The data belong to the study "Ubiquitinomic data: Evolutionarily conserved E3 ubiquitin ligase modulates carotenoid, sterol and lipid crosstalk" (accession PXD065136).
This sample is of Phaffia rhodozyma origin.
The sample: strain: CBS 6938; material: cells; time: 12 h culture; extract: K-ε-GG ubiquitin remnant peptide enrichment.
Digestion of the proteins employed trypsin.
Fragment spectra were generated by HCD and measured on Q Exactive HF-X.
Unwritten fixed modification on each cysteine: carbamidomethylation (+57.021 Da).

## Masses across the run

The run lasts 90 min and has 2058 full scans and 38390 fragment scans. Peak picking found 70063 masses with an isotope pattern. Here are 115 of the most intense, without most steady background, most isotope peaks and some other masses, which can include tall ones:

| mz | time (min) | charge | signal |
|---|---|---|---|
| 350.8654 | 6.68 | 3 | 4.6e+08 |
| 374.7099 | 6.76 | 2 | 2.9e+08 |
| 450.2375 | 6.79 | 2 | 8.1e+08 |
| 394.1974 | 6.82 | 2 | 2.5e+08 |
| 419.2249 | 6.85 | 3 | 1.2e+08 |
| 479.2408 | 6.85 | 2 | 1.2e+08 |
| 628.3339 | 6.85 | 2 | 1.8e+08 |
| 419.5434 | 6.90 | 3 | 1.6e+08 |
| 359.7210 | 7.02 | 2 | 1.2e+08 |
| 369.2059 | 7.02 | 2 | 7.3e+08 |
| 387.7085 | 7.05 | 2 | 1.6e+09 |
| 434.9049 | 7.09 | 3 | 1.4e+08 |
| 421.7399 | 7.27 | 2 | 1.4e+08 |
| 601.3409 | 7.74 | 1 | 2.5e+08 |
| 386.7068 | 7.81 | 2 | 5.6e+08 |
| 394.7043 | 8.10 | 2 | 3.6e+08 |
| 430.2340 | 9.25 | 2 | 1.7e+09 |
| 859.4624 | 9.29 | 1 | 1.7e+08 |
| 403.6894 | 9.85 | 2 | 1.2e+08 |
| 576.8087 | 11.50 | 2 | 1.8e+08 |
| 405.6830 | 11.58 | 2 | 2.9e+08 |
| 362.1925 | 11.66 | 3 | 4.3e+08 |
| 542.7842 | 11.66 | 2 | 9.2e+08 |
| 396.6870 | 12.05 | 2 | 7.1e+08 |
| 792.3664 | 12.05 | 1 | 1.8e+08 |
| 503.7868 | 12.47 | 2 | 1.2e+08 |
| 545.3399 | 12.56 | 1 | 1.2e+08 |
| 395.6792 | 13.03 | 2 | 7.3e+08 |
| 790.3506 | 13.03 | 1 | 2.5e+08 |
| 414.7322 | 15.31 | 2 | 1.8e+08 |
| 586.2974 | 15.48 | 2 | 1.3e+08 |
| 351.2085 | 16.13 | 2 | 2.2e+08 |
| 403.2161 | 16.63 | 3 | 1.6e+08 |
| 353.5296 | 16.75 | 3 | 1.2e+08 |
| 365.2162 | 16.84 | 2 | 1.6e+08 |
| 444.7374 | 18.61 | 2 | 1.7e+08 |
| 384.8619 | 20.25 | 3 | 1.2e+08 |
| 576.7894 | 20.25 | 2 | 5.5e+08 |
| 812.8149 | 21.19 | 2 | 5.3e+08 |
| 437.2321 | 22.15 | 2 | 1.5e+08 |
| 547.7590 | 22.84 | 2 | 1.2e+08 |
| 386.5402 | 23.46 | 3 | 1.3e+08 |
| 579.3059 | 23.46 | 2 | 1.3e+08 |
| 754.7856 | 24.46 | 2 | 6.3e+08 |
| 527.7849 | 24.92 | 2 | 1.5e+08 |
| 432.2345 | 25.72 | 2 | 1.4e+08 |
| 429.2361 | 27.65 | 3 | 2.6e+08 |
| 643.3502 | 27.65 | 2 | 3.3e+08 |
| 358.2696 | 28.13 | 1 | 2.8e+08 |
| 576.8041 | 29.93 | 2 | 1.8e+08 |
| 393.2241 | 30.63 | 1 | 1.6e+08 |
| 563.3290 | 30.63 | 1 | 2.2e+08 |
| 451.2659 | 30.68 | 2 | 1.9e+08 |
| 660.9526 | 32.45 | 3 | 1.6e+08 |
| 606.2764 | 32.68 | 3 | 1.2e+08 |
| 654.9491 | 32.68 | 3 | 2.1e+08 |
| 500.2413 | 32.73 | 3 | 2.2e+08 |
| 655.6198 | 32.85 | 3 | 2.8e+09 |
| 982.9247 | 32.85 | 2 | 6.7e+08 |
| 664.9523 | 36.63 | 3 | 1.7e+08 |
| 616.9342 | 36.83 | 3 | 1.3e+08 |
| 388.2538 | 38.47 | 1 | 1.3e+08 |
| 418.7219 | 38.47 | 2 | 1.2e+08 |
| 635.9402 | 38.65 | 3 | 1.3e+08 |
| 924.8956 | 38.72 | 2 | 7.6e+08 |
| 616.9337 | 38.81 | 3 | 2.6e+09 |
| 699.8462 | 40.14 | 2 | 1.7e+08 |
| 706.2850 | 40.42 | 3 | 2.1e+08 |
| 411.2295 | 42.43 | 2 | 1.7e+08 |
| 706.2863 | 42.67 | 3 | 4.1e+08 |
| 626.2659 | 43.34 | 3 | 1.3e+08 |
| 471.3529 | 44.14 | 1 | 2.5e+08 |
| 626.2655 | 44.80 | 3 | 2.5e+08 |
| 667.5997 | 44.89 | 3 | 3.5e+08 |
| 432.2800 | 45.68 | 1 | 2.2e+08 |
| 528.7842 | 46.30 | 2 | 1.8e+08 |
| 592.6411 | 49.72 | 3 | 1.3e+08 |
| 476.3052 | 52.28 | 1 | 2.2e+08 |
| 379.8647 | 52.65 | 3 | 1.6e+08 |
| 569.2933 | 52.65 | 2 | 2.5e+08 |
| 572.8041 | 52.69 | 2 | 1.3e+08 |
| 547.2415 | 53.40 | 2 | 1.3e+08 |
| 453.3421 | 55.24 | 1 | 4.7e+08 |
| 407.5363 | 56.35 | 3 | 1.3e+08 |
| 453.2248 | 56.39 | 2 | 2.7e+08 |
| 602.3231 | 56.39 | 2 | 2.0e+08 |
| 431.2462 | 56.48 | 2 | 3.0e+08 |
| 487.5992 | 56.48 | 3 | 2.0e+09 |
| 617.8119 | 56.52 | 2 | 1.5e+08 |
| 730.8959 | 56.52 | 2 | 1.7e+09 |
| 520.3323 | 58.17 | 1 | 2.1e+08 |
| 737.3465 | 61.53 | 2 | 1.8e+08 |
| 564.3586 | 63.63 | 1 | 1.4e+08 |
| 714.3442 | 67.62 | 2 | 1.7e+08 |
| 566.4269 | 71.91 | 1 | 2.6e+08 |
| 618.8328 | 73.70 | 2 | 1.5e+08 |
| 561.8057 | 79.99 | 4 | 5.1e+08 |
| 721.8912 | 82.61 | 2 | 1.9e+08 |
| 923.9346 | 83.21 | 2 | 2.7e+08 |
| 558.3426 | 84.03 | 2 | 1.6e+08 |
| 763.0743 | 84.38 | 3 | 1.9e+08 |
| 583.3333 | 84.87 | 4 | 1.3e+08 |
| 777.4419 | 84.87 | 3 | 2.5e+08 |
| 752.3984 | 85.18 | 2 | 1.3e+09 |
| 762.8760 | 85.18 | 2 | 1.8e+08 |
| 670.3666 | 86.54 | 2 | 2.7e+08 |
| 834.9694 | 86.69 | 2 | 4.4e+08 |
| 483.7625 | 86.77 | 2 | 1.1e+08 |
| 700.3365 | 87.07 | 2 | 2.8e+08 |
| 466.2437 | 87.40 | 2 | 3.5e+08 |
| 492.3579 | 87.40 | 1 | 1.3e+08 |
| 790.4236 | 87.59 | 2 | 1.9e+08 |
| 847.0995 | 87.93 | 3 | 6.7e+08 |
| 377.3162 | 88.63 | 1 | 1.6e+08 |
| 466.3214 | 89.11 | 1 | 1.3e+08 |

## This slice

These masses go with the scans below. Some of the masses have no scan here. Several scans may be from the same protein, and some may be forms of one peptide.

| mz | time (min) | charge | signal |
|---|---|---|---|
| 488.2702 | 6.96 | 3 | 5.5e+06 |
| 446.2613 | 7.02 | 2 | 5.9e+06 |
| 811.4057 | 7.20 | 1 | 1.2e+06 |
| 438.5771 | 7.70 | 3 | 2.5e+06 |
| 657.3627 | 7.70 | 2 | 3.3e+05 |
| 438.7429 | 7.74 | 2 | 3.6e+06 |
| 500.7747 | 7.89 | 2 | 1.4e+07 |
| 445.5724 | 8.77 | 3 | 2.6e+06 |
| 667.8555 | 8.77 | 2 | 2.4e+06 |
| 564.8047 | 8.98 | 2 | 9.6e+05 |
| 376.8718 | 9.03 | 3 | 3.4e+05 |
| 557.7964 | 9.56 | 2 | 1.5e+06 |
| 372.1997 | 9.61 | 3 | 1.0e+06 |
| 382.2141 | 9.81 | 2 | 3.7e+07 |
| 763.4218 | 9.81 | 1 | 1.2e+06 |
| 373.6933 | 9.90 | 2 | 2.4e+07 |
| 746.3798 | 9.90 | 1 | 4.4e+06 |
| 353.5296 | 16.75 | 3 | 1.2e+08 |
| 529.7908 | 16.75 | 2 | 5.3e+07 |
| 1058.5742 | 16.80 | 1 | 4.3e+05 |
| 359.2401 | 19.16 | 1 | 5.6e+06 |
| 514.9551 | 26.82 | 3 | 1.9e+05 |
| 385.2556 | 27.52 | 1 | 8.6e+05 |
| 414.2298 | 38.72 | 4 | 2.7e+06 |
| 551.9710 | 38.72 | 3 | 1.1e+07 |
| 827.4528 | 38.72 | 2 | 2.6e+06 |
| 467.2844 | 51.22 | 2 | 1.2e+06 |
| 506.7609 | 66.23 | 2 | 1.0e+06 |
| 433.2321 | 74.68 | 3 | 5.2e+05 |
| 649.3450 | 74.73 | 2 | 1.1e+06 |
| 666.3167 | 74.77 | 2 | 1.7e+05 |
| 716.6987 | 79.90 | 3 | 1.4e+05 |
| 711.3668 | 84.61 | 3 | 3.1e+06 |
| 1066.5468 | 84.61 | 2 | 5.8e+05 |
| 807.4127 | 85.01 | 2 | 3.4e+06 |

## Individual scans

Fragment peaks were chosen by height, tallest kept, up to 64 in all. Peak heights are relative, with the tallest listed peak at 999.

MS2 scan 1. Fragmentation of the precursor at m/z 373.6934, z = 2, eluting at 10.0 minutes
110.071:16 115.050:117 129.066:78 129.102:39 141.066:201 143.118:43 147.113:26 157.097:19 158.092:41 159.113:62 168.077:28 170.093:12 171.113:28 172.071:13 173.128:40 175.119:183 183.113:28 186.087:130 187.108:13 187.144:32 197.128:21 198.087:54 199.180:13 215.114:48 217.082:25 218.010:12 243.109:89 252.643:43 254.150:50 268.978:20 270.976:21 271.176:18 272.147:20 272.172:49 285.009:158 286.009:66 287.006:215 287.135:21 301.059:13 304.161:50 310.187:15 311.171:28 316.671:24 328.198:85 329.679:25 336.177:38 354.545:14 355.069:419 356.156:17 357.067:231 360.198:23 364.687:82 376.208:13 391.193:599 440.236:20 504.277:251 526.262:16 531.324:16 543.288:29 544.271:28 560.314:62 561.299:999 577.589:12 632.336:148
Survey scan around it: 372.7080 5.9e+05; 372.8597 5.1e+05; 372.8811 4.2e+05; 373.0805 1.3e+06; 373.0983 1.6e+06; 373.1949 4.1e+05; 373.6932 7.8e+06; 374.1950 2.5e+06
Interpretation: GGAGLSER (high)
Peak assignments: 175.12 (y_1 +R); 304.16 (y_2 +E); 391.19 (y_3 +S); 504.28 (y_4 +L); 252.64 (y_4 2+); 561.30 (y_5 +G); 632.34 (y_6 +A); 316.67 (y_6 2+); 115.05 (b_2 +GG); 186.09 (b_3 +A); 243.11 (b_4 +G); 287.14 (y_2-NH3); 543.29 (y_5-H2O); 544.27 (y_5-NH3); 272.15 (y_5-H2O 2+); 336.18 (y_7-H2O 2+); 168.08 (b_3-H2O); 158.09 (a_3); 215.11 (a_4); 364.69 (p-H2O 2+); 129.07 (internal-GA); 143.12 (internal-GL-CO); 171.11 (internal-GL); 217.08 (internal-SE)

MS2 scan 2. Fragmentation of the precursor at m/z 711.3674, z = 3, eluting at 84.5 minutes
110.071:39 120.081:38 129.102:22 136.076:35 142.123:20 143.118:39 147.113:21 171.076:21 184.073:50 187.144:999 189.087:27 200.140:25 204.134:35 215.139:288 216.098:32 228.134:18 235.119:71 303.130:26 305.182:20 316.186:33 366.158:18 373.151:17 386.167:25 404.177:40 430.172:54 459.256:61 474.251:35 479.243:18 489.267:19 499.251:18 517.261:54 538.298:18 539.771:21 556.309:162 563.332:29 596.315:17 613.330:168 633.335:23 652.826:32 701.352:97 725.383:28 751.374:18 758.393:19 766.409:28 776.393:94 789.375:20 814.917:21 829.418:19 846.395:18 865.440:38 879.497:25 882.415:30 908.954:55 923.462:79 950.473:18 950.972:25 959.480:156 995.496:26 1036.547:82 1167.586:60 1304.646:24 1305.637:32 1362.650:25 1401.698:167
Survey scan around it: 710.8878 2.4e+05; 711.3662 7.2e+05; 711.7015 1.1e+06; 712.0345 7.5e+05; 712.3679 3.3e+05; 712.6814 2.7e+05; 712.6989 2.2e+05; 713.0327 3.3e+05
Interpretation: TLTSTNLPHMLFYGPPGTGK (high)
Peak assignments: 147.11 (y_1 +K); 204.13 (y_2 +G); 305.18 (y_3 +T); 459.26 (y_5 +PG); 556.31 (y_6 +P); 613.33 (y_7 +G); 776.39 (y_8 +Y); 923.46 (y_9 +F); 1036.55 (y_10 +L); 1167.59 (y_11 +M); 1304.65 (y_12 +H); 652.83 (y_12 2+); 1401.70 (y_13 +P); 701.35 (y_13 2+); 814.92 (y_15 2+ +NL); 865.44 (y_16 2+ +T); 908.95 (y_17 2+ +S); 959.48 (y_18 2+ +T); 215.14 (b_2 +TL); 316.19 (b_3 +T); 129.10 (y_1-H2O); 538.30 (y_6-H2O); 950.47 (y_18-H2O 2+); 950.97 (y_18-NH3 2+); 474.25 (b_9-H2O 2+); 539.77 (b_10-H2O 2+); 751.37 (b_13-H2O 2+); 187.14 (a_2); 171.08 (internal-TS-H2O); 189.09 (internal-TS); 200.14 (internal-NL-CO); 216.10 (internal-TN); 228.13 (internal-NL); 235.12 (internal-PH); 303.13 (internal-STN); 366.16 (internal-PHM); 404.18 (internal-TSTN); 479.24 (internal-LPHM); 789.38 (internal-PHMLFY); 110.07 (immonium H); 120.08 (immonium F); 136.08 (immonium Y)

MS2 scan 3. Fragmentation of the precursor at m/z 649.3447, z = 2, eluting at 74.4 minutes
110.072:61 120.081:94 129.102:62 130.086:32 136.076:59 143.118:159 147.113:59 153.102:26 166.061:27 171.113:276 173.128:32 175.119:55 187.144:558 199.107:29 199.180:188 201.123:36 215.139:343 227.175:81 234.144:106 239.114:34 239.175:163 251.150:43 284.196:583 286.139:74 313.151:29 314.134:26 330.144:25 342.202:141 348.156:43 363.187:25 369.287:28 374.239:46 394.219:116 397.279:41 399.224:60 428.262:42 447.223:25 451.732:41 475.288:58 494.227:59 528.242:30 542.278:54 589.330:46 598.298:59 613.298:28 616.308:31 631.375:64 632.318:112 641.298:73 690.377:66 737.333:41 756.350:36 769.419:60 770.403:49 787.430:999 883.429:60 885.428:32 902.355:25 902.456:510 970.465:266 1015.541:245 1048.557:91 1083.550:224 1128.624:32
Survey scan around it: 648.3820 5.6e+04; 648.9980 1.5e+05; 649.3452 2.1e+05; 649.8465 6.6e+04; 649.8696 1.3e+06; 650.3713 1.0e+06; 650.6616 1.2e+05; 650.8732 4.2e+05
Interpretation: TLISK(gg)FMESK (high)
Peak assignments: 147.11 (y_1 +K); 234.14 (y_2 +S); 363.19 (y_3 +E); 494.23 (y_4 +M); 641.30 (y_5 +F); 883.43 (y_6 +K(gg)); 970.47 (y_7 +S); 1083.55 (y_8 +I); 542.28 (y_8 2+); 215.14 (b_2 +TL); 129.10 (y_1-H2O); 130.09 (y_1-NH3); 787.43 (b_6-NH3); 394.22 (b_6-NH3 2+); 187.14 (a_2); 173.13 (internal-IS-CO); 199.18 (internal-LI-CO); 201.12 (internal-IS); 227.18 (internal-LI); 120.08 (immonium F)
Apparently also in the isolation window: GLLLDPTNTNLK (2+), giving 171.11 (b_2); 284.20 (b_3); 374.24 (y_3); 397.28 (b_4); 475.29 (y_4); 589.33 (y_5); 690.38 (y_6); 902.46 (y_8); 1015.54 (y_9); 1128.62 (y_10)

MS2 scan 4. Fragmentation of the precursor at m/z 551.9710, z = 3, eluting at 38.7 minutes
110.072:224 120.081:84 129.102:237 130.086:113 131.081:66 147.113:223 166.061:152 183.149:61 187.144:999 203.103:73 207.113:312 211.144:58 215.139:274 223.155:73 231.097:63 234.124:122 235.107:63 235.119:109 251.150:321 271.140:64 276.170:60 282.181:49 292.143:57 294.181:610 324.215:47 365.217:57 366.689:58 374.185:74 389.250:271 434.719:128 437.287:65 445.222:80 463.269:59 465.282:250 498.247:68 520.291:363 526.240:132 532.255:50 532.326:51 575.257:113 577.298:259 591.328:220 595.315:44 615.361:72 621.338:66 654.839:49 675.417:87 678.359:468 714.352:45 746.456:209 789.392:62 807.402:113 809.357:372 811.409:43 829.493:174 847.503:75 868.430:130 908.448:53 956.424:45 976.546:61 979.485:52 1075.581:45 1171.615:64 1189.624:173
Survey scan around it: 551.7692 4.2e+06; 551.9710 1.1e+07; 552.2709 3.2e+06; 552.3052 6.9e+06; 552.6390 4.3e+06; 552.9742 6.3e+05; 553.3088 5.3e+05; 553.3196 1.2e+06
Interpretation: TIIHPLATESAMK(gg)K (high)
Peak assignments: 147.11 (y_1 +K); 389.25 (y_2 +K(gg)); 520.29 (y_3 +M); 591.33 (y_4 +A); 678.36 (y_5 +S); 807.40 (y_6 +E); 908.45 (y_7 +T); 979.49 (y_8 +A); 1189.62 (y_10 +PL); 595.32 (y_10 2+); 215.14 (b_2 +TI); 465.28 (b_4 +IH); 675.42 (b_6 +PL); 746.46 (b_7 +A); 847.50 (b_8 +T); 976.55 (b_9 +E); 129.10 (y_1-H2O); 130.09 (y_1-NH3); 789.39 (y_6-H2O); 1171.62 (y_10-H2O); 654.84 (y_11-H2O 2+); 829.49 (b_8-H2O); 187.14 (a_2); 437.29 (a_4); 183.15 (internal-PL-CO); 203.10 (internal-TE-CO); 211.14 (internal-PL); 223.16 (internal-IH-CO); 231.10 (internal-TE); 235.12 (internal-HP); 251.15 (internal-IH); 282.18 (internal-PLA); 374.19 (internal-MK(gg)); 445.22 (internal-AMK(gg)); 532.26 (internal-SAMK(gg)); 110.07 (immonium H)
Apparently also in the isolation window: SFGPHPADFK (2+), giving 235.11 (b_2); 294.18 (y_2); 526.24 (b_5); 577.30 (y_5); 714.35 (y_6); 809.36 (b_8); 811.41 (y_7); 868.43 (y_8); 956.42 (b_9)

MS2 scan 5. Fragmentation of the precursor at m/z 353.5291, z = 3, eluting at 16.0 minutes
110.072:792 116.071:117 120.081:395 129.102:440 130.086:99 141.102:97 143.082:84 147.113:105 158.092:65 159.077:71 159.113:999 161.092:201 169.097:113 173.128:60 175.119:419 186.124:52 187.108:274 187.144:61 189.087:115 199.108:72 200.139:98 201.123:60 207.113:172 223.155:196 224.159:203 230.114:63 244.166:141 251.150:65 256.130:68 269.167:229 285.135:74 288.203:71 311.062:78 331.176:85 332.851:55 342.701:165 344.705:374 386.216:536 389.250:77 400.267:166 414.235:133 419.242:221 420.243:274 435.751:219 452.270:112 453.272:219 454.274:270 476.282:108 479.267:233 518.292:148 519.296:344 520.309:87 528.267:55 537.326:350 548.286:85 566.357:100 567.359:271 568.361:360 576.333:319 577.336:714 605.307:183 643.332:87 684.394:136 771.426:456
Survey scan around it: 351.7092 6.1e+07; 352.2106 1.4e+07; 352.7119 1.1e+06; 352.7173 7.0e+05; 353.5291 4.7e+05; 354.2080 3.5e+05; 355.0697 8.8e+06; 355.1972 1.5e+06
Interpretation: TSVSFHRPK (high)
Peak assignments: 147.11 (y_1 +K); 244.17 (y_2 +P); 400.27 (y_3 +R); 537.33 (y_4 +H); 269.17 (y_4 2+); 684.39 (y_5 +F); 342.70 (y_5 2+); 771.43 (y_6 +S); 386.22 (y_6 2+); 435.75 (y_7 2+ +V); 479.27 (y_8 2+ +S); 189.09 (b_2 +TS); 129.10 (y_1-H2O); 130.09 (y_1-NH3); 161.09 (a_2); 528.27 (internal-SFHR); 110.07 (immonium H); 120.08 (immonium F)

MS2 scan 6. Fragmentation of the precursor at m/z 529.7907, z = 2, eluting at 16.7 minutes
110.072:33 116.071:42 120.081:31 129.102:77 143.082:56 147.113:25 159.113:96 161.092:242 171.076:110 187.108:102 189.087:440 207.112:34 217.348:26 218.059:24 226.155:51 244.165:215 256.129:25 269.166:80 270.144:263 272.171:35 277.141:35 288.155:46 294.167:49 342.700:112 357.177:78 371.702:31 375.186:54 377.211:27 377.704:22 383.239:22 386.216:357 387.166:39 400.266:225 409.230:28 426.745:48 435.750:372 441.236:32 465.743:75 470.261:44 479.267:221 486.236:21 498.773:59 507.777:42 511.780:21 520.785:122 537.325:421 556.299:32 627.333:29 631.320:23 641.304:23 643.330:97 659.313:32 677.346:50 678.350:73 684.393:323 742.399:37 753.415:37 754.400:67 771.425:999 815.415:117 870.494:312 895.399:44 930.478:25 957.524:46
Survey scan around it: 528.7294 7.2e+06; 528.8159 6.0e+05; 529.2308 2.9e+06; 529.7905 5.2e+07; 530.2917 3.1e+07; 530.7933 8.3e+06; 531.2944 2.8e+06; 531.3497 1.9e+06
The same neutral mass as scan 5, at another charge. Shared peaks include that scan's y_4, y_4 2+, y_5, y_5 2+, y_6, y_6 2+, y_7 2+ and y_8 2+.
Interpretation: TSVSFHRPK (high)
Peak assignments: 147.11 (y_1 +K); 244.17 (y_2 +P); 400.27 (y_3 +R); 537.33 (y_4 +H); 269.17 (y_4 2+); 684.39 (y_5 +F); 342.70 (y_5 2+); 771.43 (y_6 +S); 386.22 (y_6 2+); 870.49 (y_7 +V); 435.75 (y_7 2+); 957.52 (y_8 +S); 479.27 (y_8 2+); 189.09 (b_2 +TS); 288.16 (b_3 +V); 375.19 (b_4 +S); 659.31 (b_6 +FH); 815.42 (b_7 +R); 129.10 (y_1-H2O); 226.16 (y_2-H2O); 383.24 (y_3-NH3); 753.42 (y_6-H2O); 754.40 (y_6-NH3); 377.21 (y_6-H2O 2+); 377.70 (y_6-NH3 2+); 426.75 (y_7-H2O 2+); 470.26 (y_8-H2O 2+); 171.08 (b_2-H2O); 270.14 (b_3-H2O); 357.18 (b_4-H2O); 641.30 (b_6-H2O); 161.09 (a_2); 631.32 (a_6); 520.79 (p-H2O 2+); 159.11 (internal-SV-CO); 187.11 (internal-SV); 294.17 (internal-HR); 441.24 (internal-FHR); 110.07 (immonium H); 120.08 (immonium F)

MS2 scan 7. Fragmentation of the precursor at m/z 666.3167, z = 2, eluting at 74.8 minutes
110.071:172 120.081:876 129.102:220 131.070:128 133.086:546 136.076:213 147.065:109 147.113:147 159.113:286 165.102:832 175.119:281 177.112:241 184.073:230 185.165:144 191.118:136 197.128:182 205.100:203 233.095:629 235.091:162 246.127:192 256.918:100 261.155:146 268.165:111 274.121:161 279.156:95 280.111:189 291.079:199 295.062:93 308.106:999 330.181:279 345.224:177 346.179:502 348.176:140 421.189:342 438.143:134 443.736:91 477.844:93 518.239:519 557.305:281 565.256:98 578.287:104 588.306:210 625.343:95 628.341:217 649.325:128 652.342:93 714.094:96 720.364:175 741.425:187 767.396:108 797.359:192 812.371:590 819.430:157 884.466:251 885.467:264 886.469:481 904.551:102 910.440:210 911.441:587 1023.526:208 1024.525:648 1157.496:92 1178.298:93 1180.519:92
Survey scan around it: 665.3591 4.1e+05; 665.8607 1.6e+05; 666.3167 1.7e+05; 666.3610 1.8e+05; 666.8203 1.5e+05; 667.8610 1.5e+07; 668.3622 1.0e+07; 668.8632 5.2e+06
Interpretation: FCLVCNYVTR (high)
Peak assignments: 175.12 (y_1 +R); 652.34 (y_5); 812.37 (y_6 +C); 911.44 (y_7 +V); 1024.53 (y_8 +L); 308.11 (b_2 +FC); 421.19 (b_3 +L); 280.11 (a_2); 438.14 (internal-CNY); 120.08 (immonium F); 136.08 (immonium Y)

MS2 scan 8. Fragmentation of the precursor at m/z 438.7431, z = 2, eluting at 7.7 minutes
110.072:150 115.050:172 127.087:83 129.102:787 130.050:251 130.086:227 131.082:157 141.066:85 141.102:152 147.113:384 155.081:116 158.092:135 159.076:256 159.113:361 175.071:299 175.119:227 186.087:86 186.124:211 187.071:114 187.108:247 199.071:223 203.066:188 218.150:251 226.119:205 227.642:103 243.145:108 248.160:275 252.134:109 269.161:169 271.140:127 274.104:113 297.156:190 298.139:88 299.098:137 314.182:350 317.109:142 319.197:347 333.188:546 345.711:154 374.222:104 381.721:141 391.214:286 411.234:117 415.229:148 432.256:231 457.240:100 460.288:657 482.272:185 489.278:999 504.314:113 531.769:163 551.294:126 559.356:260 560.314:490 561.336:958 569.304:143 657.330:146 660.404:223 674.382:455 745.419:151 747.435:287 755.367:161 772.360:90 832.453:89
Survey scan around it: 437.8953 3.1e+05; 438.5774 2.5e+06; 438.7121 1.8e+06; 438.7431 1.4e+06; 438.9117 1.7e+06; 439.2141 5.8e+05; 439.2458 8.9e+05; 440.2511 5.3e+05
Interpretation: (ac)-SSVK(gg)ATK (high)
Peak assignments: 147.11 (y_1 +K); 248.16 (y_2 +T); 319.20 (y_3 +A); 561.34 (y_4 +K(gg)); 660.40 (y_5 +V); 747.44 (y_6 +S); 374.22 (y_6 2+); 130.05 (b_1 +(ac)-S); 129.10 (y_1-H2O); 130.09 (y_1-NH3); 199.07 (b_2-H2O); 298.14 (b_3-H2O); 415.23 (internal-K(gg)AT)
Apparently also in the isolation window: DSNAGVGTR (2+), giving 175.12 (y_1); 203.07 (b_2); 317.11 (b_3); 333.19 (y_3); 432.26 (y_4); 489.28 (y_5); 560.31 (y_6)

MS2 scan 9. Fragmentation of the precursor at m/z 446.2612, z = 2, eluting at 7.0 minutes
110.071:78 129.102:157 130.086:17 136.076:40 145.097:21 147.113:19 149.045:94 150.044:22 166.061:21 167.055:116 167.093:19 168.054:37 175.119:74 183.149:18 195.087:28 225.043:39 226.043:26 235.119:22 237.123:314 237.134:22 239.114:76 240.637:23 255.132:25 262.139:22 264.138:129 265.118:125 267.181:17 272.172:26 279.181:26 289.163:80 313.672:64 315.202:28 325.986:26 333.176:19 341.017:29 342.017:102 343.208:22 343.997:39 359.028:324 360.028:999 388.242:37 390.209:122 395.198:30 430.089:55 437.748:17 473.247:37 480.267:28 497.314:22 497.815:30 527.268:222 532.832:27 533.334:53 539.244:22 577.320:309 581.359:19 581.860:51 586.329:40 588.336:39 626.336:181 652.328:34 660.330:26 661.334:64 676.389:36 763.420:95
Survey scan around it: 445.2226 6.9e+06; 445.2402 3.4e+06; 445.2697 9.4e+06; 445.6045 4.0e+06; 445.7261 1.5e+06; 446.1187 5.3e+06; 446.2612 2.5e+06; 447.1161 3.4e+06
Interpretation: KSVPHAPR (high)
Peak assignments: 175.12 (y_1 +R); 272.17 (y_2 +P); 343.21 (y_3 +A); 480.27 (y_4 +H); 240.64 (y_4 2+); 577.32 (y_5 +P); 289.16 (y_5 2+); 676.39 (y_6 +V); 763.42 (y_7 +S); 315.20 (b_3 +KSV); 437.75 (p-NH3 2+); 110.07 (immonium H)

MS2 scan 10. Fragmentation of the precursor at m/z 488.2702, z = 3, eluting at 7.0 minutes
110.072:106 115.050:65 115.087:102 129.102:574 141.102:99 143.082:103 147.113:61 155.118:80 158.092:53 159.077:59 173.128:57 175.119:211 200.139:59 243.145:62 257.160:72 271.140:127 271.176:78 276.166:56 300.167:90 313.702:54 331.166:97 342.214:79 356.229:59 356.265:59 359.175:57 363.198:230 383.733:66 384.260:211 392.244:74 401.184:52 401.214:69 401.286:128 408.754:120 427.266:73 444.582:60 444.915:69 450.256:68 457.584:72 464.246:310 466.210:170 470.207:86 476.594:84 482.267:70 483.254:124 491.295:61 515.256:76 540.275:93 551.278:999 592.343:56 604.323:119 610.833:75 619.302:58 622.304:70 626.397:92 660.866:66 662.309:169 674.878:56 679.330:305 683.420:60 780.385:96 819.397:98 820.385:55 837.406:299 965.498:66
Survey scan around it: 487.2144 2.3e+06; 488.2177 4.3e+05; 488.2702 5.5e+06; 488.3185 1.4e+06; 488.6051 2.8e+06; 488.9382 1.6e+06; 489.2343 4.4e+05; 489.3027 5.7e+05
Interpretation: KAALK(gg)GTQSTSTR (high)
Peak assignments: 175.12 (y_1 +R); 276.17 (y_2 +T); 363.20 (y_3 +S); 464.25 (y_4 +T); 551.28 (y_5 +S); 679.33 (y_6 +Q); 780.39 (y_7 +T); 837.41 (y_8 +G); 540.28 (y_9 2+ +K(gg)); 200.14 (b_2 +KA); 271.18 (b_3 +A); 384.26 (b_4 +L); 626.40 (b_5 +K(gg)); 313.70 (b_5 2+); 683.42 (b_6 +G); 342.21 (b_6 2+); 158.09 (y_1-NH3); 662.31 (y_6-NH3); 331.17 (y_6-H2O 2+); 819.40 (y_8-H2O); 820.39 (y_8-NH3); 383.73 (b_7-H2O 2+); 356.27 (a_4); 482.27 (p-H2O 3+); 115.09 (internal-AA-CO); 143.08 (internal-AA); 159.08 (internal-GT); 300.17 (internal-K(gg)G); 356.23 (internal-LK(gg)); 401.21 (internal-K(gg)GT); 427.27 (internal-ALK(gg))

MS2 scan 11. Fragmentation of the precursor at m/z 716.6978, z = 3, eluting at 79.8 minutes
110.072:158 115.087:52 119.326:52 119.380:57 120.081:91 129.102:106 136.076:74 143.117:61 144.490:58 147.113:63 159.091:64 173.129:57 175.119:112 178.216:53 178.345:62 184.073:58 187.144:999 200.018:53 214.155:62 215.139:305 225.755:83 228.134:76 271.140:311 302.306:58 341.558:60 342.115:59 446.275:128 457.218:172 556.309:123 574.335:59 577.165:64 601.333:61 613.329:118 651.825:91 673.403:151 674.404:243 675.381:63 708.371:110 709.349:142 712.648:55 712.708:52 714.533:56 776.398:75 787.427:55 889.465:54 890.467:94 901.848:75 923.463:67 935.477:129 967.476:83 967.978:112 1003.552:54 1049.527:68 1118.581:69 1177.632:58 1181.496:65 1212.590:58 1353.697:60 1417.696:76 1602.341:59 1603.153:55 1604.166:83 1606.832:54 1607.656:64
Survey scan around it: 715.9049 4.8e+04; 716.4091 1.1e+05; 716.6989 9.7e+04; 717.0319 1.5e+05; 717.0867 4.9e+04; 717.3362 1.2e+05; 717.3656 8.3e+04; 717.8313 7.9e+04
Against scan 2, the neutral mass is about 15.99 Da heavier. Shared peaks include scan 2's b_2, y_1, y_6, y_7, y_8 and y_9. Moved by the same mass, divided by the ion's charge: that scan's y_13 to 1417.70, y_13 2+ to 709.35, y_18 2+ to 967.48.
Interpretation: TLTSTNLPHM(ox)LFYGPPGTGK (fairly high)
Peak assignments: 147.11 (y_1 +K); 556.31 (y_6); 613.33 (y_7 +G); 776.40 (y_8 +Y); 923.46 (y_9 +F); 1417.70 (y_13); 709.35 (y_13 2+); 967.48 (y_18 2+); 215.14 (b_2 +TL); 129.10 (y_1-H2O); 651.83 (y_12-H2O 2+); 1353.70 (y_13-CH4SO); 935.48 (y_18-CH4SO 2+); 187.14 (a_2); 110.07 (immonium H); 120.08 (immonium F); 136.08 (immonium Y); 967.98 (y_18 2+ isotope)

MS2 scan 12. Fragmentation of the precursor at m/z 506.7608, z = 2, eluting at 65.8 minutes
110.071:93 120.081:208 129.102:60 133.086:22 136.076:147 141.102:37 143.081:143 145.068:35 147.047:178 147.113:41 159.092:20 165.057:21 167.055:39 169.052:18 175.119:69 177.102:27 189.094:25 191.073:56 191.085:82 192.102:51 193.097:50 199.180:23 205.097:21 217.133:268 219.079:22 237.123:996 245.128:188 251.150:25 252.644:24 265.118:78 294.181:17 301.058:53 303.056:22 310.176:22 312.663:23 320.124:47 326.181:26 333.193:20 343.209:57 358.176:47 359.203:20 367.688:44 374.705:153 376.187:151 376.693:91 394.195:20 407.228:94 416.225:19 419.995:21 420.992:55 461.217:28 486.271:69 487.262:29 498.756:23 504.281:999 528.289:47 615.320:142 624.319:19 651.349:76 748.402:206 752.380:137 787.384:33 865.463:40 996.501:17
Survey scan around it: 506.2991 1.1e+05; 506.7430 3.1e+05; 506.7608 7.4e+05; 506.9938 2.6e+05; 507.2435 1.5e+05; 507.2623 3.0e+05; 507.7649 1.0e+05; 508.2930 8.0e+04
Interpretation: TYPFPPYK (high)
Peak assignments: 147.11 (y_1 +K); 310.18 (y_2 +Y); 407.23 (y_3 +P); 504.28 (y_4 +P); 252.64 (y_4 2+); 651.35 (y_5 +F); 326.18 (y_5 2+); 748.40 (y_6 +P); 374.71 (y_6 2+); 265.12 (b_2 +TY); 129.10 (y_1-H2O); 486.27 (y_4-H2O); 237.12 (a_2); 217.13 (internal-PF-CO); 245.13 (internal-PF); 358.18 (internal-PPY); 120.08 (immonium F); 136.08 (immonium Y)

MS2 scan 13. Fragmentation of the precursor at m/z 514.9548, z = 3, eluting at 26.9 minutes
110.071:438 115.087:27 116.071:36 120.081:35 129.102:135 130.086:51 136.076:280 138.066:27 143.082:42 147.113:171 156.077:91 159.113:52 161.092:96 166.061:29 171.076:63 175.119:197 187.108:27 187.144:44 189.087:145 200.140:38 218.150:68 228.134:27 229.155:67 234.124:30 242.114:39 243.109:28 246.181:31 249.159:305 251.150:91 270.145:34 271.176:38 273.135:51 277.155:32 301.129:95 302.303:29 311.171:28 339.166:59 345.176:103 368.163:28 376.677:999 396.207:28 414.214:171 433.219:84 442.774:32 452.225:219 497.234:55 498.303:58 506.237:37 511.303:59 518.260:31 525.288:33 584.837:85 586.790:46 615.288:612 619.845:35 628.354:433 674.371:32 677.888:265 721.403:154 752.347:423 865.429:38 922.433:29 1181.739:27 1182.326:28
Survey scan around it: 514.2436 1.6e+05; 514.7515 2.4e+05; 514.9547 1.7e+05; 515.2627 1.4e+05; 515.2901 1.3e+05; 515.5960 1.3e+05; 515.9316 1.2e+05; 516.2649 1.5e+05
Relative to scan 6, the neutral mass is about 484.28 Da heavier. The peaks in common include scan 6's b_2. Shifted by that mass, divided by the ion's charge: that scan's y_4 2+ to 511.30 (y_7 2+ here), y_5 2+ to 584.84 (y_8 2+ here), y_6 2+ to 628.35 (y_9 2+ here), y_7 2+ to 677.89 (y_10 2+ here), y_8 2+ to 721.40 (y_11 2+ here).
Interpretation: TSVSFHRPK(gg)TLR (high)
Peak assignments: 175.12 (y_1 +R); 442.77 (y_6 2+); 511.30 (y_7 2+ +H); 584.84 (y_8 2+ +F); 628.35 (y_9 2+ +S); 677.89 (y_10 2+ +V); 721.40 (y_11 2+ +S); 189.09 (b_2 +TS); 271.18 (y_2-NH3); 619.85 (y_9-NH3 2+); 171.08 (b_2-H2O); 270.15 (b_3-H2O); 161.09 (a_2); 110.07 (immonium H); 120.08 (immonium F)
Apparently also in the isolation window: YLHYYNR (2+), giving 277.16 (b_2); 414.21 (b_3); 452.23 (y_3); 615.29 (y_4); 752.35 (y_5); 865.43 (y_6)

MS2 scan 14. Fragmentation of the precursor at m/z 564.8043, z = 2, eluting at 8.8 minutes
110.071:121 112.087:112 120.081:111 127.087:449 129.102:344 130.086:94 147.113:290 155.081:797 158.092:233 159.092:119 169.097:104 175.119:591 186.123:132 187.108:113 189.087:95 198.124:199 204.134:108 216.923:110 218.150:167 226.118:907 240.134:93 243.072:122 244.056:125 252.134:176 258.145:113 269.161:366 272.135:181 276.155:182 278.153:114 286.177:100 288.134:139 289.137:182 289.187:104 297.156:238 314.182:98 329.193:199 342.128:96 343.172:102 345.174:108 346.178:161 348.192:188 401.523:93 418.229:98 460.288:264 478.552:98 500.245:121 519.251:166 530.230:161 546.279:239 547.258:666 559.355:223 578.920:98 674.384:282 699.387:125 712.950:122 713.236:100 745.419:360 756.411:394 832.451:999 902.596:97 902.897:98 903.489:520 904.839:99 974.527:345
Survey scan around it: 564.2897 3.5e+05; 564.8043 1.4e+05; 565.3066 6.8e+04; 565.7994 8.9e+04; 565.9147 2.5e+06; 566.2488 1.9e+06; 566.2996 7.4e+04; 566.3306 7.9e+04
Interpretation: GPAASADVK(gg)AK (high)
Peak assignments: 147.11 (y_1 +K); 218.15 (y_2 +A); 460.29 (y_3 +K(gg)); 559.36 (y_4 +V); 674.38 (y_5 +D); 745.42 (y_6 +A); 832.45 (y_7 +S); 903.49 (y_8 +A); 974.53 (y_9 +A); 155.08 (b_2 +GP); 226.12 (b_3 +A); 297.16 (b_4 +A); 129.10 (y_1-H2O); 130.09 (y_1-NH3); 127.09 (a_2); 198.12 (a_3); 269.16 (a_4); 169.10 (internal-PA); 240.13 (internal-PAA); 314.18 (internal-K(gg)A)

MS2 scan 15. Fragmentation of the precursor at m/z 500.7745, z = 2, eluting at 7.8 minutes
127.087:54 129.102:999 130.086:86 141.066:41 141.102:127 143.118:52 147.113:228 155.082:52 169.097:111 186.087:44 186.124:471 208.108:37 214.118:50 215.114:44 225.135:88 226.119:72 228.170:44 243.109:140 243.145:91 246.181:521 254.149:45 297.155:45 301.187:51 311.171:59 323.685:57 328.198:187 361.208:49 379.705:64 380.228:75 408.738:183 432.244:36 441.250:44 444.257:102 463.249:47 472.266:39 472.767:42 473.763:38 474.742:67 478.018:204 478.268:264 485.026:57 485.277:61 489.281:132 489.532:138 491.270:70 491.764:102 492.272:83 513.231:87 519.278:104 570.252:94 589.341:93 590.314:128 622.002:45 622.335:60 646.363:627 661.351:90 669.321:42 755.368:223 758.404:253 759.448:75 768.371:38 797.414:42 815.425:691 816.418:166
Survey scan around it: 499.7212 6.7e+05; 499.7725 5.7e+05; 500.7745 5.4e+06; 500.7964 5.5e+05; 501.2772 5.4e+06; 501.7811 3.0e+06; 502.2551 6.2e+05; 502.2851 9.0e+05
Interpretation: GKGPAASADVK (high)
Peak assignments: 147.11 (y_1 +K); 246.18 (y_2 +V); 361.21 (y_3 +D); 432.24 (y_4 +A); 519.28 (y_5 +S); 590.31 (y_6 +A); 661.35 (y_7 +A); 758.40 (y_8 +P); 379.71 (y_8 2+); 815.43 (y_9 +G); 472.27 (y_10 2+ +K); 186.12 (b_2 +GK); 243.15 (b_3 +G); 755.37 (b_9); 129.10 (y_1-H2O); 130.09 (y_1-NH3); 228.17 (y_2-H2O); 797.41 (y_9-H2O); 169.10 (b_2-NH3); 225.14 (b_3-H2O); 226.12 (b_3-NH3); 622.34 (b_8-H2O); 127.09 (internal-GP-CO); 155.08 (internal-GP); 297.16 (internal-GPAA); 513.23 (internal-PAASAD); 472.77 (y_10 2+ isotope)

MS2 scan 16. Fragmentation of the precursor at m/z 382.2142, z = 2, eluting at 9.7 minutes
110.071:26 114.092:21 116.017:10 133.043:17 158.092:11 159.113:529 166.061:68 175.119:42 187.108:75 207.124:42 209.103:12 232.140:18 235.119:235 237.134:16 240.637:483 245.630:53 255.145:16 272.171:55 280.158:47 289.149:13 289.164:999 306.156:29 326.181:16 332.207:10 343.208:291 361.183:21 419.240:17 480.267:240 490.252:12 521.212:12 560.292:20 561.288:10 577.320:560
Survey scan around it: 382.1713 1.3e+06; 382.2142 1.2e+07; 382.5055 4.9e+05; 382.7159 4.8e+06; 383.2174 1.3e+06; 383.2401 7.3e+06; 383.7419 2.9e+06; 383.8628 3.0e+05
Against scan 9, this peptide measures about 128.09 Da lighter. The peaks in common include that scan's y_1, y_2, y_3, y_4, y_4 2+, y_5 and y_5 2+. Shifted by that mass: that scan's b_3 to 187.11 (b_2 here).
Interpretation: SVPHAPR (high)
Peak assignments: 175.12 (y_1 +R); 272.17 (y_2 +P); 343.21 (y_3 +A); 480.27 (y_4 +H); 240.64 (y_4 2+); 577.32 (y_5 +P); 289.16 (y_5 2+); 187.11 (b_2 +SV); 158.09 (y_1-NH3); 255.15 (y_2-NH3); 326.18 (y_3-NH3); 560.29 (y_5-NH3); 159.11 (a_2); 207.12 (internal-PH-CO); 209.10 (internal-HA); 235.12 (internal-PH); 306.16 (internal-PHA); 110.07 (immonium H)

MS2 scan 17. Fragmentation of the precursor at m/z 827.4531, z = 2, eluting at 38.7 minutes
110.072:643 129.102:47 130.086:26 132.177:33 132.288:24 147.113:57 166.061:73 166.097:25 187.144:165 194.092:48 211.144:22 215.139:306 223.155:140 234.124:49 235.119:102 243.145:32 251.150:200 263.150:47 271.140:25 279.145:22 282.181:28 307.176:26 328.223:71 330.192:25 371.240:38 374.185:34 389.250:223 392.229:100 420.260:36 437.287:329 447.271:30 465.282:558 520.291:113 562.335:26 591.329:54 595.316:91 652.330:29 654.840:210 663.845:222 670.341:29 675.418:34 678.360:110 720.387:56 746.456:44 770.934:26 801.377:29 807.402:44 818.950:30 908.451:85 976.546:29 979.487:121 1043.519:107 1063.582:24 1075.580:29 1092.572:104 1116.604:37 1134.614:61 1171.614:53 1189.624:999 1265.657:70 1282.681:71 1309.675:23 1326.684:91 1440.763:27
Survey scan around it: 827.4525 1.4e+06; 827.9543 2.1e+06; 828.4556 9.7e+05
Same neutral mass as scan 4, at another charge and at about the same time. Recurring here: that scan's y_3, y_4, y_5, y_6, y_7, y_8, y_10 and y_10 2+.
Interpretation: TIIHPLATESAMK(gg)K (high)
Peak assignments: 147.11 (y_1 +K); 389.25 (y_2 +K(gg)); 520.29 (y_3 +M); 591.33 (y_4 +A); 678.36 (y_5 +S); 807.40 (y_6 +E); 908.45 (y_7 +T); 979.49 (y_8 +A); 1092.57 (y_9 +L); 1189.62 (y_10 +P); 595.32 (y_10 2+); 1326.68 (y_11 +H); 663.85 (y_11 2+); 720.39 (y_12 2+ +I); 215.14 (b_2 +TI); 328.22 (b_3 +I); 465.28 (b_4 +H); 562.34 (b_5 +P); 675.42 (b_6 +L); 746.46 (b_7 +A); 976.55 (b_9 +TE); 1063.58 (b_10 +S); 1134.61 (b_11 +A); 1265.66 (b_12 +M); 129.10 (y_1-H2O); 130.09 (y_1-NH3); 371.24 (y_2-H2O); 1171.61 (y_10-H2O); 654.84 (y_11-H2O 2+); 447.27 (b_4-H2O); 1116.60 (b_11-H2O); 187.14 (a_2); 437.29 (a_4); 211.14 (internal-PL); 223.16 (internal-IH-CO); 235.12 (internal-HP); 251.15 (internal-IH); 282.18 (internal-PLA); 374.19 (internal-MK(gg)); 110.07 (immonium H)

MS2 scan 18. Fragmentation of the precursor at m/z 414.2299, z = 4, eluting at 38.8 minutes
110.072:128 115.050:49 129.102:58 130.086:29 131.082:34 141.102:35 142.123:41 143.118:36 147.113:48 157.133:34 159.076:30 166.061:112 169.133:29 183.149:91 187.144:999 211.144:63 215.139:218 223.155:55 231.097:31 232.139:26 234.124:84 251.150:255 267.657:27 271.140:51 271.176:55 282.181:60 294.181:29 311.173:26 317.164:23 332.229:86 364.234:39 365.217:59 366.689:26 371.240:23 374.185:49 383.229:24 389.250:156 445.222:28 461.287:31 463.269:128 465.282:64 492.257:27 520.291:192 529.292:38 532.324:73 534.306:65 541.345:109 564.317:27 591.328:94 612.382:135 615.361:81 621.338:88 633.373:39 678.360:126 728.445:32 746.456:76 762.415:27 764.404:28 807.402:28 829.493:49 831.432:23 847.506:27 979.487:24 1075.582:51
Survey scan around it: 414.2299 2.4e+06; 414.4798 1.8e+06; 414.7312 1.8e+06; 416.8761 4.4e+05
The same neutral mass as scan 4, in a different charge state and at about the same time. The peaks in common include scan 4's b_8, y_1, y_2, y_3, y_4, y_5, y_6 and y_8.
Interpretation: TIIHPLATESAMK(gg)K (high)
Peak assignments: 147.11 (y_1 +K); 389.25 (y_2 +K(gg)); 520.29 (y_3 +M); 591.33 (y_4 +A); 678.36 (y_5 +S); 807.40 (y_6 +E); 979.49 (y_8 +AT); 215.14 (b_2 +TI); 465.28 (b_4 +IH); 746.46 (b_7 +PLA); 847.51 (b_8 +T); 129.10 (y_1-H2O); 130.09 (y_1-NH3); 371.24 (y_2-H2O); 728.45 (b_7-H2O); 829.49 (b_8-H2O); 187.14 (a_2); 131.08 (internal-SA-CO); 159.08 (internal-SA); 183.15 (internal-PL-CO); 211.14 (internal-PL); 223.16 (internal-IH-CO); 231.10 (internal-TE); 251.15 (internal-IH); 282.18 (internal-PLA); 364.23 (internal-IIH); 374.19 (internal-MK(gg)); 383.23 (internal-PLAT); 445.22 (internal-AMK(gg)); 461.29 (internal-IIHP); 110.07 (immonium H)

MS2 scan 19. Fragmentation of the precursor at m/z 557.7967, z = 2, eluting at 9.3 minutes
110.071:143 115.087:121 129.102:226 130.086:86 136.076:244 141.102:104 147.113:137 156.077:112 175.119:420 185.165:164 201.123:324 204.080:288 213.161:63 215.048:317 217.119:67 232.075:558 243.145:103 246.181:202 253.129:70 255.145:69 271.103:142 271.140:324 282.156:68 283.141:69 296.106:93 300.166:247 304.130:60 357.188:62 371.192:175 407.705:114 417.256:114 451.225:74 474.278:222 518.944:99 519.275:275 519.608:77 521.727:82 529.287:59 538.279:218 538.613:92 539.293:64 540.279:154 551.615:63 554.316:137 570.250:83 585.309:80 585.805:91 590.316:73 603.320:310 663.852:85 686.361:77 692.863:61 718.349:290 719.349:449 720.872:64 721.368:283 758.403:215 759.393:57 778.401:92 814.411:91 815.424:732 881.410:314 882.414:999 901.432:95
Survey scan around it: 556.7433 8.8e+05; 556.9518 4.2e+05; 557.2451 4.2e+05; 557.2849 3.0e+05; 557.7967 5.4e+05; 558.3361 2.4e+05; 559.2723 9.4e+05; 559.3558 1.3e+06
Against scan 15, the neutral mass is about 114.04 Da heavier. The peaks in common include that scan's y_1, y_2, y_5, y_6, y_8 and y_9. Shifted by that mass, divided by the ion's charge: scan 15's b_2 to 300.17, b_3 to 357.19, y_10 2+ to 529.29.
Interpretation: GK(gg)GPAASADVK (high)
Peak assignments: 147.11 (y_1 +K); 246.18 (y_2 +V); 519.28 (y_5 +SAD); 590.32 (y_6 +A); 758.40 (y_8 +PA); 815.42 (y_9 +G); 529.29 (y_10 2+ +K(gg)); 300.17 (b_2 +GK(gg)); 357.19 (b_3 +G); 129.10 (y_1-H2O); 130.09 (y_1-NH3); 371.19 (y_8-NH3 2+); 282.16 (b_2-H2O); 283.14 (b_2-NH3)

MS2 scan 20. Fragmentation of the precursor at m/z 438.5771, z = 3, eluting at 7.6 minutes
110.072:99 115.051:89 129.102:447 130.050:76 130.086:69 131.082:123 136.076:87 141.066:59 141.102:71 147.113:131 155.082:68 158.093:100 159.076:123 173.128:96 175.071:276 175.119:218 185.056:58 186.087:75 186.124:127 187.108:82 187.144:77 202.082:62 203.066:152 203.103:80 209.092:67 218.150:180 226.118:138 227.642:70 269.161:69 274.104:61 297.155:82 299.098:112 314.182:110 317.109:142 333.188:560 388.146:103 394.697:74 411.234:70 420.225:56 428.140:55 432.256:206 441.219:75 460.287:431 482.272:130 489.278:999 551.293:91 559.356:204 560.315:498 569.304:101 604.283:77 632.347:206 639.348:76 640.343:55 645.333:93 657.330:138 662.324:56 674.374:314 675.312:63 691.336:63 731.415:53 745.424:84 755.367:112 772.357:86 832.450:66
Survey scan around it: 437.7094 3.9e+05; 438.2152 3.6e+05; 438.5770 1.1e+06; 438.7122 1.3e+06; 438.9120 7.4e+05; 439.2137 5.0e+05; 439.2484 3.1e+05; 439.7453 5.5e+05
Against scan 14, the neutral mass is about 185.12 Da heavier. Recurring here: that scan's y_1, y_2, y_3, y_4, y_6 and y_7. Shifted by that mass: that scan's b_3 to 411.23 (b_5 here), b_4 to 482.27 (b_6 here).
Interpretation: GKGPAASADVK(gg)AK (high)
Peak assignments: 147.11 (y_1 +K); 218.15 (y_2 +A); 460.29 (y_3 +K(gg)); 559.36 (y_4 +V); 745.42 (y_6 +AD); 832.45 (y_7 +S); 186.12 (b_2 +GK); 411.23 (b_5 +GPA); 482.27 (b_6 +A); 569.30 (b_7 +S); 640.34 (b_8 +A); 755.37 (b_9 +D); 129.10 (y_1-H2O); 130.09 (y_1-NH3); 226.12 (b_3-NH3); 551.29 (b_7-H2O); 274.10 (internal-SAD); 297.16 (internal-GPAA)
Apparently also in the isolation window: DSNAGVGTR (2+), giving 175.12 (y_1); 203.07 (b_2); 317.11 (b_3); 333.19 (y_3); 388.15 (b_4); 432.26 (y_4); 489.28 (y_5); 560.32 (y_6)

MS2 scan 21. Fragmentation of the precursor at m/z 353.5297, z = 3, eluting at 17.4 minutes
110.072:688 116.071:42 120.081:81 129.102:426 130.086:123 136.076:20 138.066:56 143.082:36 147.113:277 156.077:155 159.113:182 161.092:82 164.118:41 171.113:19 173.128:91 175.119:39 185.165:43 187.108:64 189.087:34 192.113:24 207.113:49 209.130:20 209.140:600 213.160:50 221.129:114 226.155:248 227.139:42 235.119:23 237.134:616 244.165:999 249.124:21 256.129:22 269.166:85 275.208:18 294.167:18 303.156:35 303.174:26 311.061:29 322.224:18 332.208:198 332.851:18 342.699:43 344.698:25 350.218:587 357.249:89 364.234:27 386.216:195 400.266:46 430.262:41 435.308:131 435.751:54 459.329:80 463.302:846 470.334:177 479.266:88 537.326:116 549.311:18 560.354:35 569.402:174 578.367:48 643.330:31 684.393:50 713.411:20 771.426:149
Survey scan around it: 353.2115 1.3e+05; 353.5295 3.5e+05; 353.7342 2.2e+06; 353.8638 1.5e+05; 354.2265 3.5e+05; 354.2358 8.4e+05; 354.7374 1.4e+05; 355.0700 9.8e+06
Same neutral mass as scan 6, in a different charge state. Recurring here: that scan's y_4, y_4 2+, y_5, y_5 2+, y_6, y_6 2+, y_7 2+ and y_8 2+.
Interpretation: TSVSFHRPK (high)
Peak assignments: 147.11 (y_1 +K); 244.17 (y_2 +P); 400.27 (y_3 +R); 537.33 (y_4 +H); 269.17 (y_4 2+); 684.39 (y_5 +F); 342.70 (y_5 2+); 771.43 (y_6 +S); 386.22 (y_6 2+); 435.75 (y_7 2+ +V); 479.27 (y_8 2+ +S); 189.09 (b_2 +TS); 129.10 (y_1-H2O); 130.09 (y_1-NH3); 226.16 (y_2-H2O); 227.14 (y_2-NH3); 161.09 (a_2); 110.07 (immonium H); 120.08 (immonium F)

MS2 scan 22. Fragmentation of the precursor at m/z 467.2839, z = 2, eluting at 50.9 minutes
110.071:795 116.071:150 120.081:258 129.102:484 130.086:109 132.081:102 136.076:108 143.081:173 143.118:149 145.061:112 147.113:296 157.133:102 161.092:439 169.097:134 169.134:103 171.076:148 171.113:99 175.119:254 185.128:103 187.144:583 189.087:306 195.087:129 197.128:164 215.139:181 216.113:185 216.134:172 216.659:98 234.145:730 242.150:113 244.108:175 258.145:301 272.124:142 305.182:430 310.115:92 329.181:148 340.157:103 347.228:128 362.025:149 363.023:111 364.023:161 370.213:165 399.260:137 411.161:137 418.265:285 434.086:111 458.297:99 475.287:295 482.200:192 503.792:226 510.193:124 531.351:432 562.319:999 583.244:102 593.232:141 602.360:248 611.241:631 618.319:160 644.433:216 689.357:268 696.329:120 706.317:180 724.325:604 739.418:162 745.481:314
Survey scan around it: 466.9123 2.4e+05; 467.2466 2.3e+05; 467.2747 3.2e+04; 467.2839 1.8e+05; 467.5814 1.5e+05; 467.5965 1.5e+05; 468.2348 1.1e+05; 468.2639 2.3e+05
Interpretation: TSTILALSK (high)
Peak assignments: 147.11 (y_1 +K); 234.15 (y_2 +S); 347.23 (y_3 +L); 418.27 (y_4 +A); 531.35 (y_5 +L); 644.43 (y_6 +I); 745.48 (y_7 +T); 189.09 (b_2 +TS); 129.10 (y_1-H2O); 130.09 (y_1-NH3); 216.13 (y_2-H2O); 171.08 (b_2-H2O); 272.12 (b_3-H2O); 161.09 (a_2); 399.26 (internal-TILA)
Apparently also in the isolation window: TDGHAELISGLASK (3+), giving 305.18 (y_3); 411.16 (b_4); 475.29 (y_5); 482.20 (b_5); 562.32 (y_6); 611.24 (b_6); 724.33 (b_7)

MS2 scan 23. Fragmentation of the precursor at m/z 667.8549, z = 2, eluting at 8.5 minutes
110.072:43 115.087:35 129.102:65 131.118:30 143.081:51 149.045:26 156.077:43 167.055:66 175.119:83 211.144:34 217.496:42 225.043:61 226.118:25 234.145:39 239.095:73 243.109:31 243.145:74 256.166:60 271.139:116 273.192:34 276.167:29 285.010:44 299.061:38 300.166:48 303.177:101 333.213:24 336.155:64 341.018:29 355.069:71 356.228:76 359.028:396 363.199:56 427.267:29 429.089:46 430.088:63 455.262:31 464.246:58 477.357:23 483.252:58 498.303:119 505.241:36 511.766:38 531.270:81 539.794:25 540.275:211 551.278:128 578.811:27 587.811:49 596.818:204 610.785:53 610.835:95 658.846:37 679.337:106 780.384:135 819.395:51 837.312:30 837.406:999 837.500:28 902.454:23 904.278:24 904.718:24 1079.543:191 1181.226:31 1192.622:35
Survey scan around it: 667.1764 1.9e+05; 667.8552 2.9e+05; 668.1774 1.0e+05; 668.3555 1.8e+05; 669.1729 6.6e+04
Relative to scan 10, the neutral mass is about 128.09 Da lighter. Recurring here: that scan's y_2, y_3, y_4, y_5, y_6, y_7, y_8 and y_9 2+. Shifted by that mass: that scan's b_3 to 143.08 (b_2 here), b_4 to 256.17 (b_3 here), b_5 to 498.30 (b_4 here).
Interpretation: AALK(gg)GTQSTSTR (high)
Peak assignments: 175.12 (y_1 +R); 276.17 (y_2 +T); 363.20 (y_3 +S); 464.25 (y_4 +T); 551.28 (y_5 +S); 679.34 (y_6 +Q); 780.38 (y_7 +T); 837.41 (y_8 +G); 1079.54 (y_9 +K(gg)); 540.28 (y_9 2+); 1192.62 (y_10 +L); 596.82 (y_10 2+); 143.08 (b_2 +AA); 256.17 (b_3 +L); 498.30 (b_4 +K(gg)); 819.40 (y_8-H2O); 531.27 (y_9-H2O 2+); 587.81 (y_10-H2O 2+); 115.09 (a_2); 658.85 (p-H2O 2+); 300.17 (internal-K(gg)G); 356.23 (internal-LK(gg)); 427.27 (internal-ALK(gg))

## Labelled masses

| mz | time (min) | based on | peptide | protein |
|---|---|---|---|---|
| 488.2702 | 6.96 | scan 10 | KAALK(gg)GTQSTSTR | 60s ribosomal protein l25 (A0A0F7SFU4) |
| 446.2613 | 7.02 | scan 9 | KSVPHAPR | 60s ribosomal protein l25 (A0A0F7SFU4) |
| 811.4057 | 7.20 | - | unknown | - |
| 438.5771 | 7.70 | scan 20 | GKGPAASADVK(gg)AK | 60s ribosomal protein l25 (A0A0F7SFU4) |
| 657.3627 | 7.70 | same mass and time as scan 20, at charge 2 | GKGPAASADVK(gg)AK | 60s ribosomal protein l25 (A0A0F7SFU4) |
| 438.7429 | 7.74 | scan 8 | (ac)-SSVK(gg)ATK | 60s ribosomal protein l25 (A0A0F7SFU4) |
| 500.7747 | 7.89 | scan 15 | GKGPAASADVK | 60s ribosomal protein l25 (A0A0F7SFU4) |
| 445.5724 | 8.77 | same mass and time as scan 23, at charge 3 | AALK(gg)GTQSTSTR | 60s ribosomal protein l25 (A0A0F7SFU4) |
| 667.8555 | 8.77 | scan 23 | AALK(gg)GTQSTSTR | 60s ribosomal protein l25 (A0A0F7SFU4) |
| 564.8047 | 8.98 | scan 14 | GPAASADVK(gg)AK | 60s ribosomal protein l25 (A0A0F7SFU4) |
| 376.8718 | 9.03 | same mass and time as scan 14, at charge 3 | GPAASADVK(gg)AK | 60s ribosomal protein l25 (A0A0F7SFU4) |
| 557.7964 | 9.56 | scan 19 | GK(gg)GPAASADVK | 60s ribosomal protein l25 (A0A0F7SFU4) |
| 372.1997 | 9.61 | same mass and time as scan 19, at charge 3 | GK(gg)GPAASADVK | 60s ribosomal protein l25 (A0A0F7SFU4) |
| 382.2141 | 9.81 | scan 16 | SVPHAPR | 60s ribosomal protein l25 (A0A0F7SFU4) |
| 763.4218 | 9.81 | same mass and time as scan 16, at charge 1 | SVPHAPR | 60s ribosomal protein l25 (A0A0F7SFU4) |
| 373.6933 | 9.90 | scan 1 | GGAGLSER | Heterokaryon incompatibility Het-C (A0A0F7STF7) |
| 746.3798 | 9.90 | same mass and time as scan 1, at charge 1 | GGAGLSER | Heterokaryon incompatibility Het-C (A0A0F7STF7) |
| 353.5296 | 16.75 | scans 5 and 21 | TSVSFHRPK | 60s ribosomal protein l25 (A0A0F7SFU4) |
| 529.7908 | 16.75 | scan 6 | TSVSFHRPK | 60s ribosomal protein l25 (A0A0F7SFU4) |
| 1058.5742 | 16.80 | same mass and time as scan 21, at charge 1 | TSVSFHRPK | 60s ribosomal protein l25 (A0A0F7SFU4) |
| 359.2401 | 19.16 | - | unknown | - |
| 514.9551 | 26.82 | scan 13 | TSVSFHRPK(gg)TLR | 60s ribosomal protein l25 (A0A0F7SFU4) |
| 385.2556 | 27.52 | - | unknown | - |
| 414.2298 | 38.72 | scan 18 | TIIHPLATESAMK(gg)K | 60s ribosomal protein l25 (A0A0F7SFU4) |
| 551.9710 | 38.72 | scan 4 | TIIHPLATESAMK(gg)K | 60s ribosomal protein l25 (A0A0F7SFU4) |
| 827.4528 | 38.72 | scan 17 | TIIHPLATESAMK(gg)K | 60s ribosomal protein l25 (A0A0F7SFU4) |
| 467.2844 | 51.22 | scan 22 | TSTILALSK | Replication factor C subunit 2 (A0A0F7SQV0) |
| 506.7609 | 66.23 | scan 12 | TYPFPPYK | Replication factor C subunit 2 (A0A0F7SQV0) |
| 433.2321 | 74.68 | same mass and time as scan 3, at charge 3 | TLISK(gg)FMESK | Heterokaryon incompatibility Het-C (A0A0F7STF7) |
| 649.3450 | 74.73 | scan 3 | TLISK(gg)FMESK | Heterokaryon incompatibility Het-C (A0A0F7STF7) |
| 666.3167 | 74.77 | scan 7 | FCLVCNYVTR | Replication factor C subunit 2 (A0A0F7SQV0) |
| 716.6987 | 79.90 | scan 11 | TLTSTNLPHM(ox)LFYGPPGTGK | Replication factor C subunit 2 (A0A0F7SQV0) |
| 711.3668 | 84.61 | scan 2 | TLTSTNLPHMLFYGPPGTGK | Replication factor C subunit 2 (A0A0F7SQV0) |
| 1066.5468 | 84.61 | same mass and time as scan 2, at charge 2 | TLTSTNLPHMLFYGPPGTGK | Replication factor C subunit 2 (A0A0F7SQV0) |
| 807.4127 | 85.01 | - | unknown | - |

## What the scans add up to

- Scans 1 and 3: 2 peptides of Heterokaryon incompatibility Het-C (A0A0F7STF7, Phaffia rhodozyma). These scans cover residues 317-326 and 361-368 of its 995 residues.
- Scans 2, 7, 11, 12 and 22: 4 peptides of Replication factor C subunit 2 (A0A0F7SQV0, Phaffia rhodozyma). These scans cover residues 62-90, 140-147 and 178-187 of its 382 residues.
- Scans 4, 5, 6, 8, 9, 10, 13, 14, 15, 16, 17, 18, 19, 20, 21 and 23: 11 peptides of 60s ribosomal protein l25 (A0A0F7SFU4, Phaffia rhodozyma). These scans cover residues 2-21, 25-37, 41-52, 62-69 and 75-88 of its 155 residues.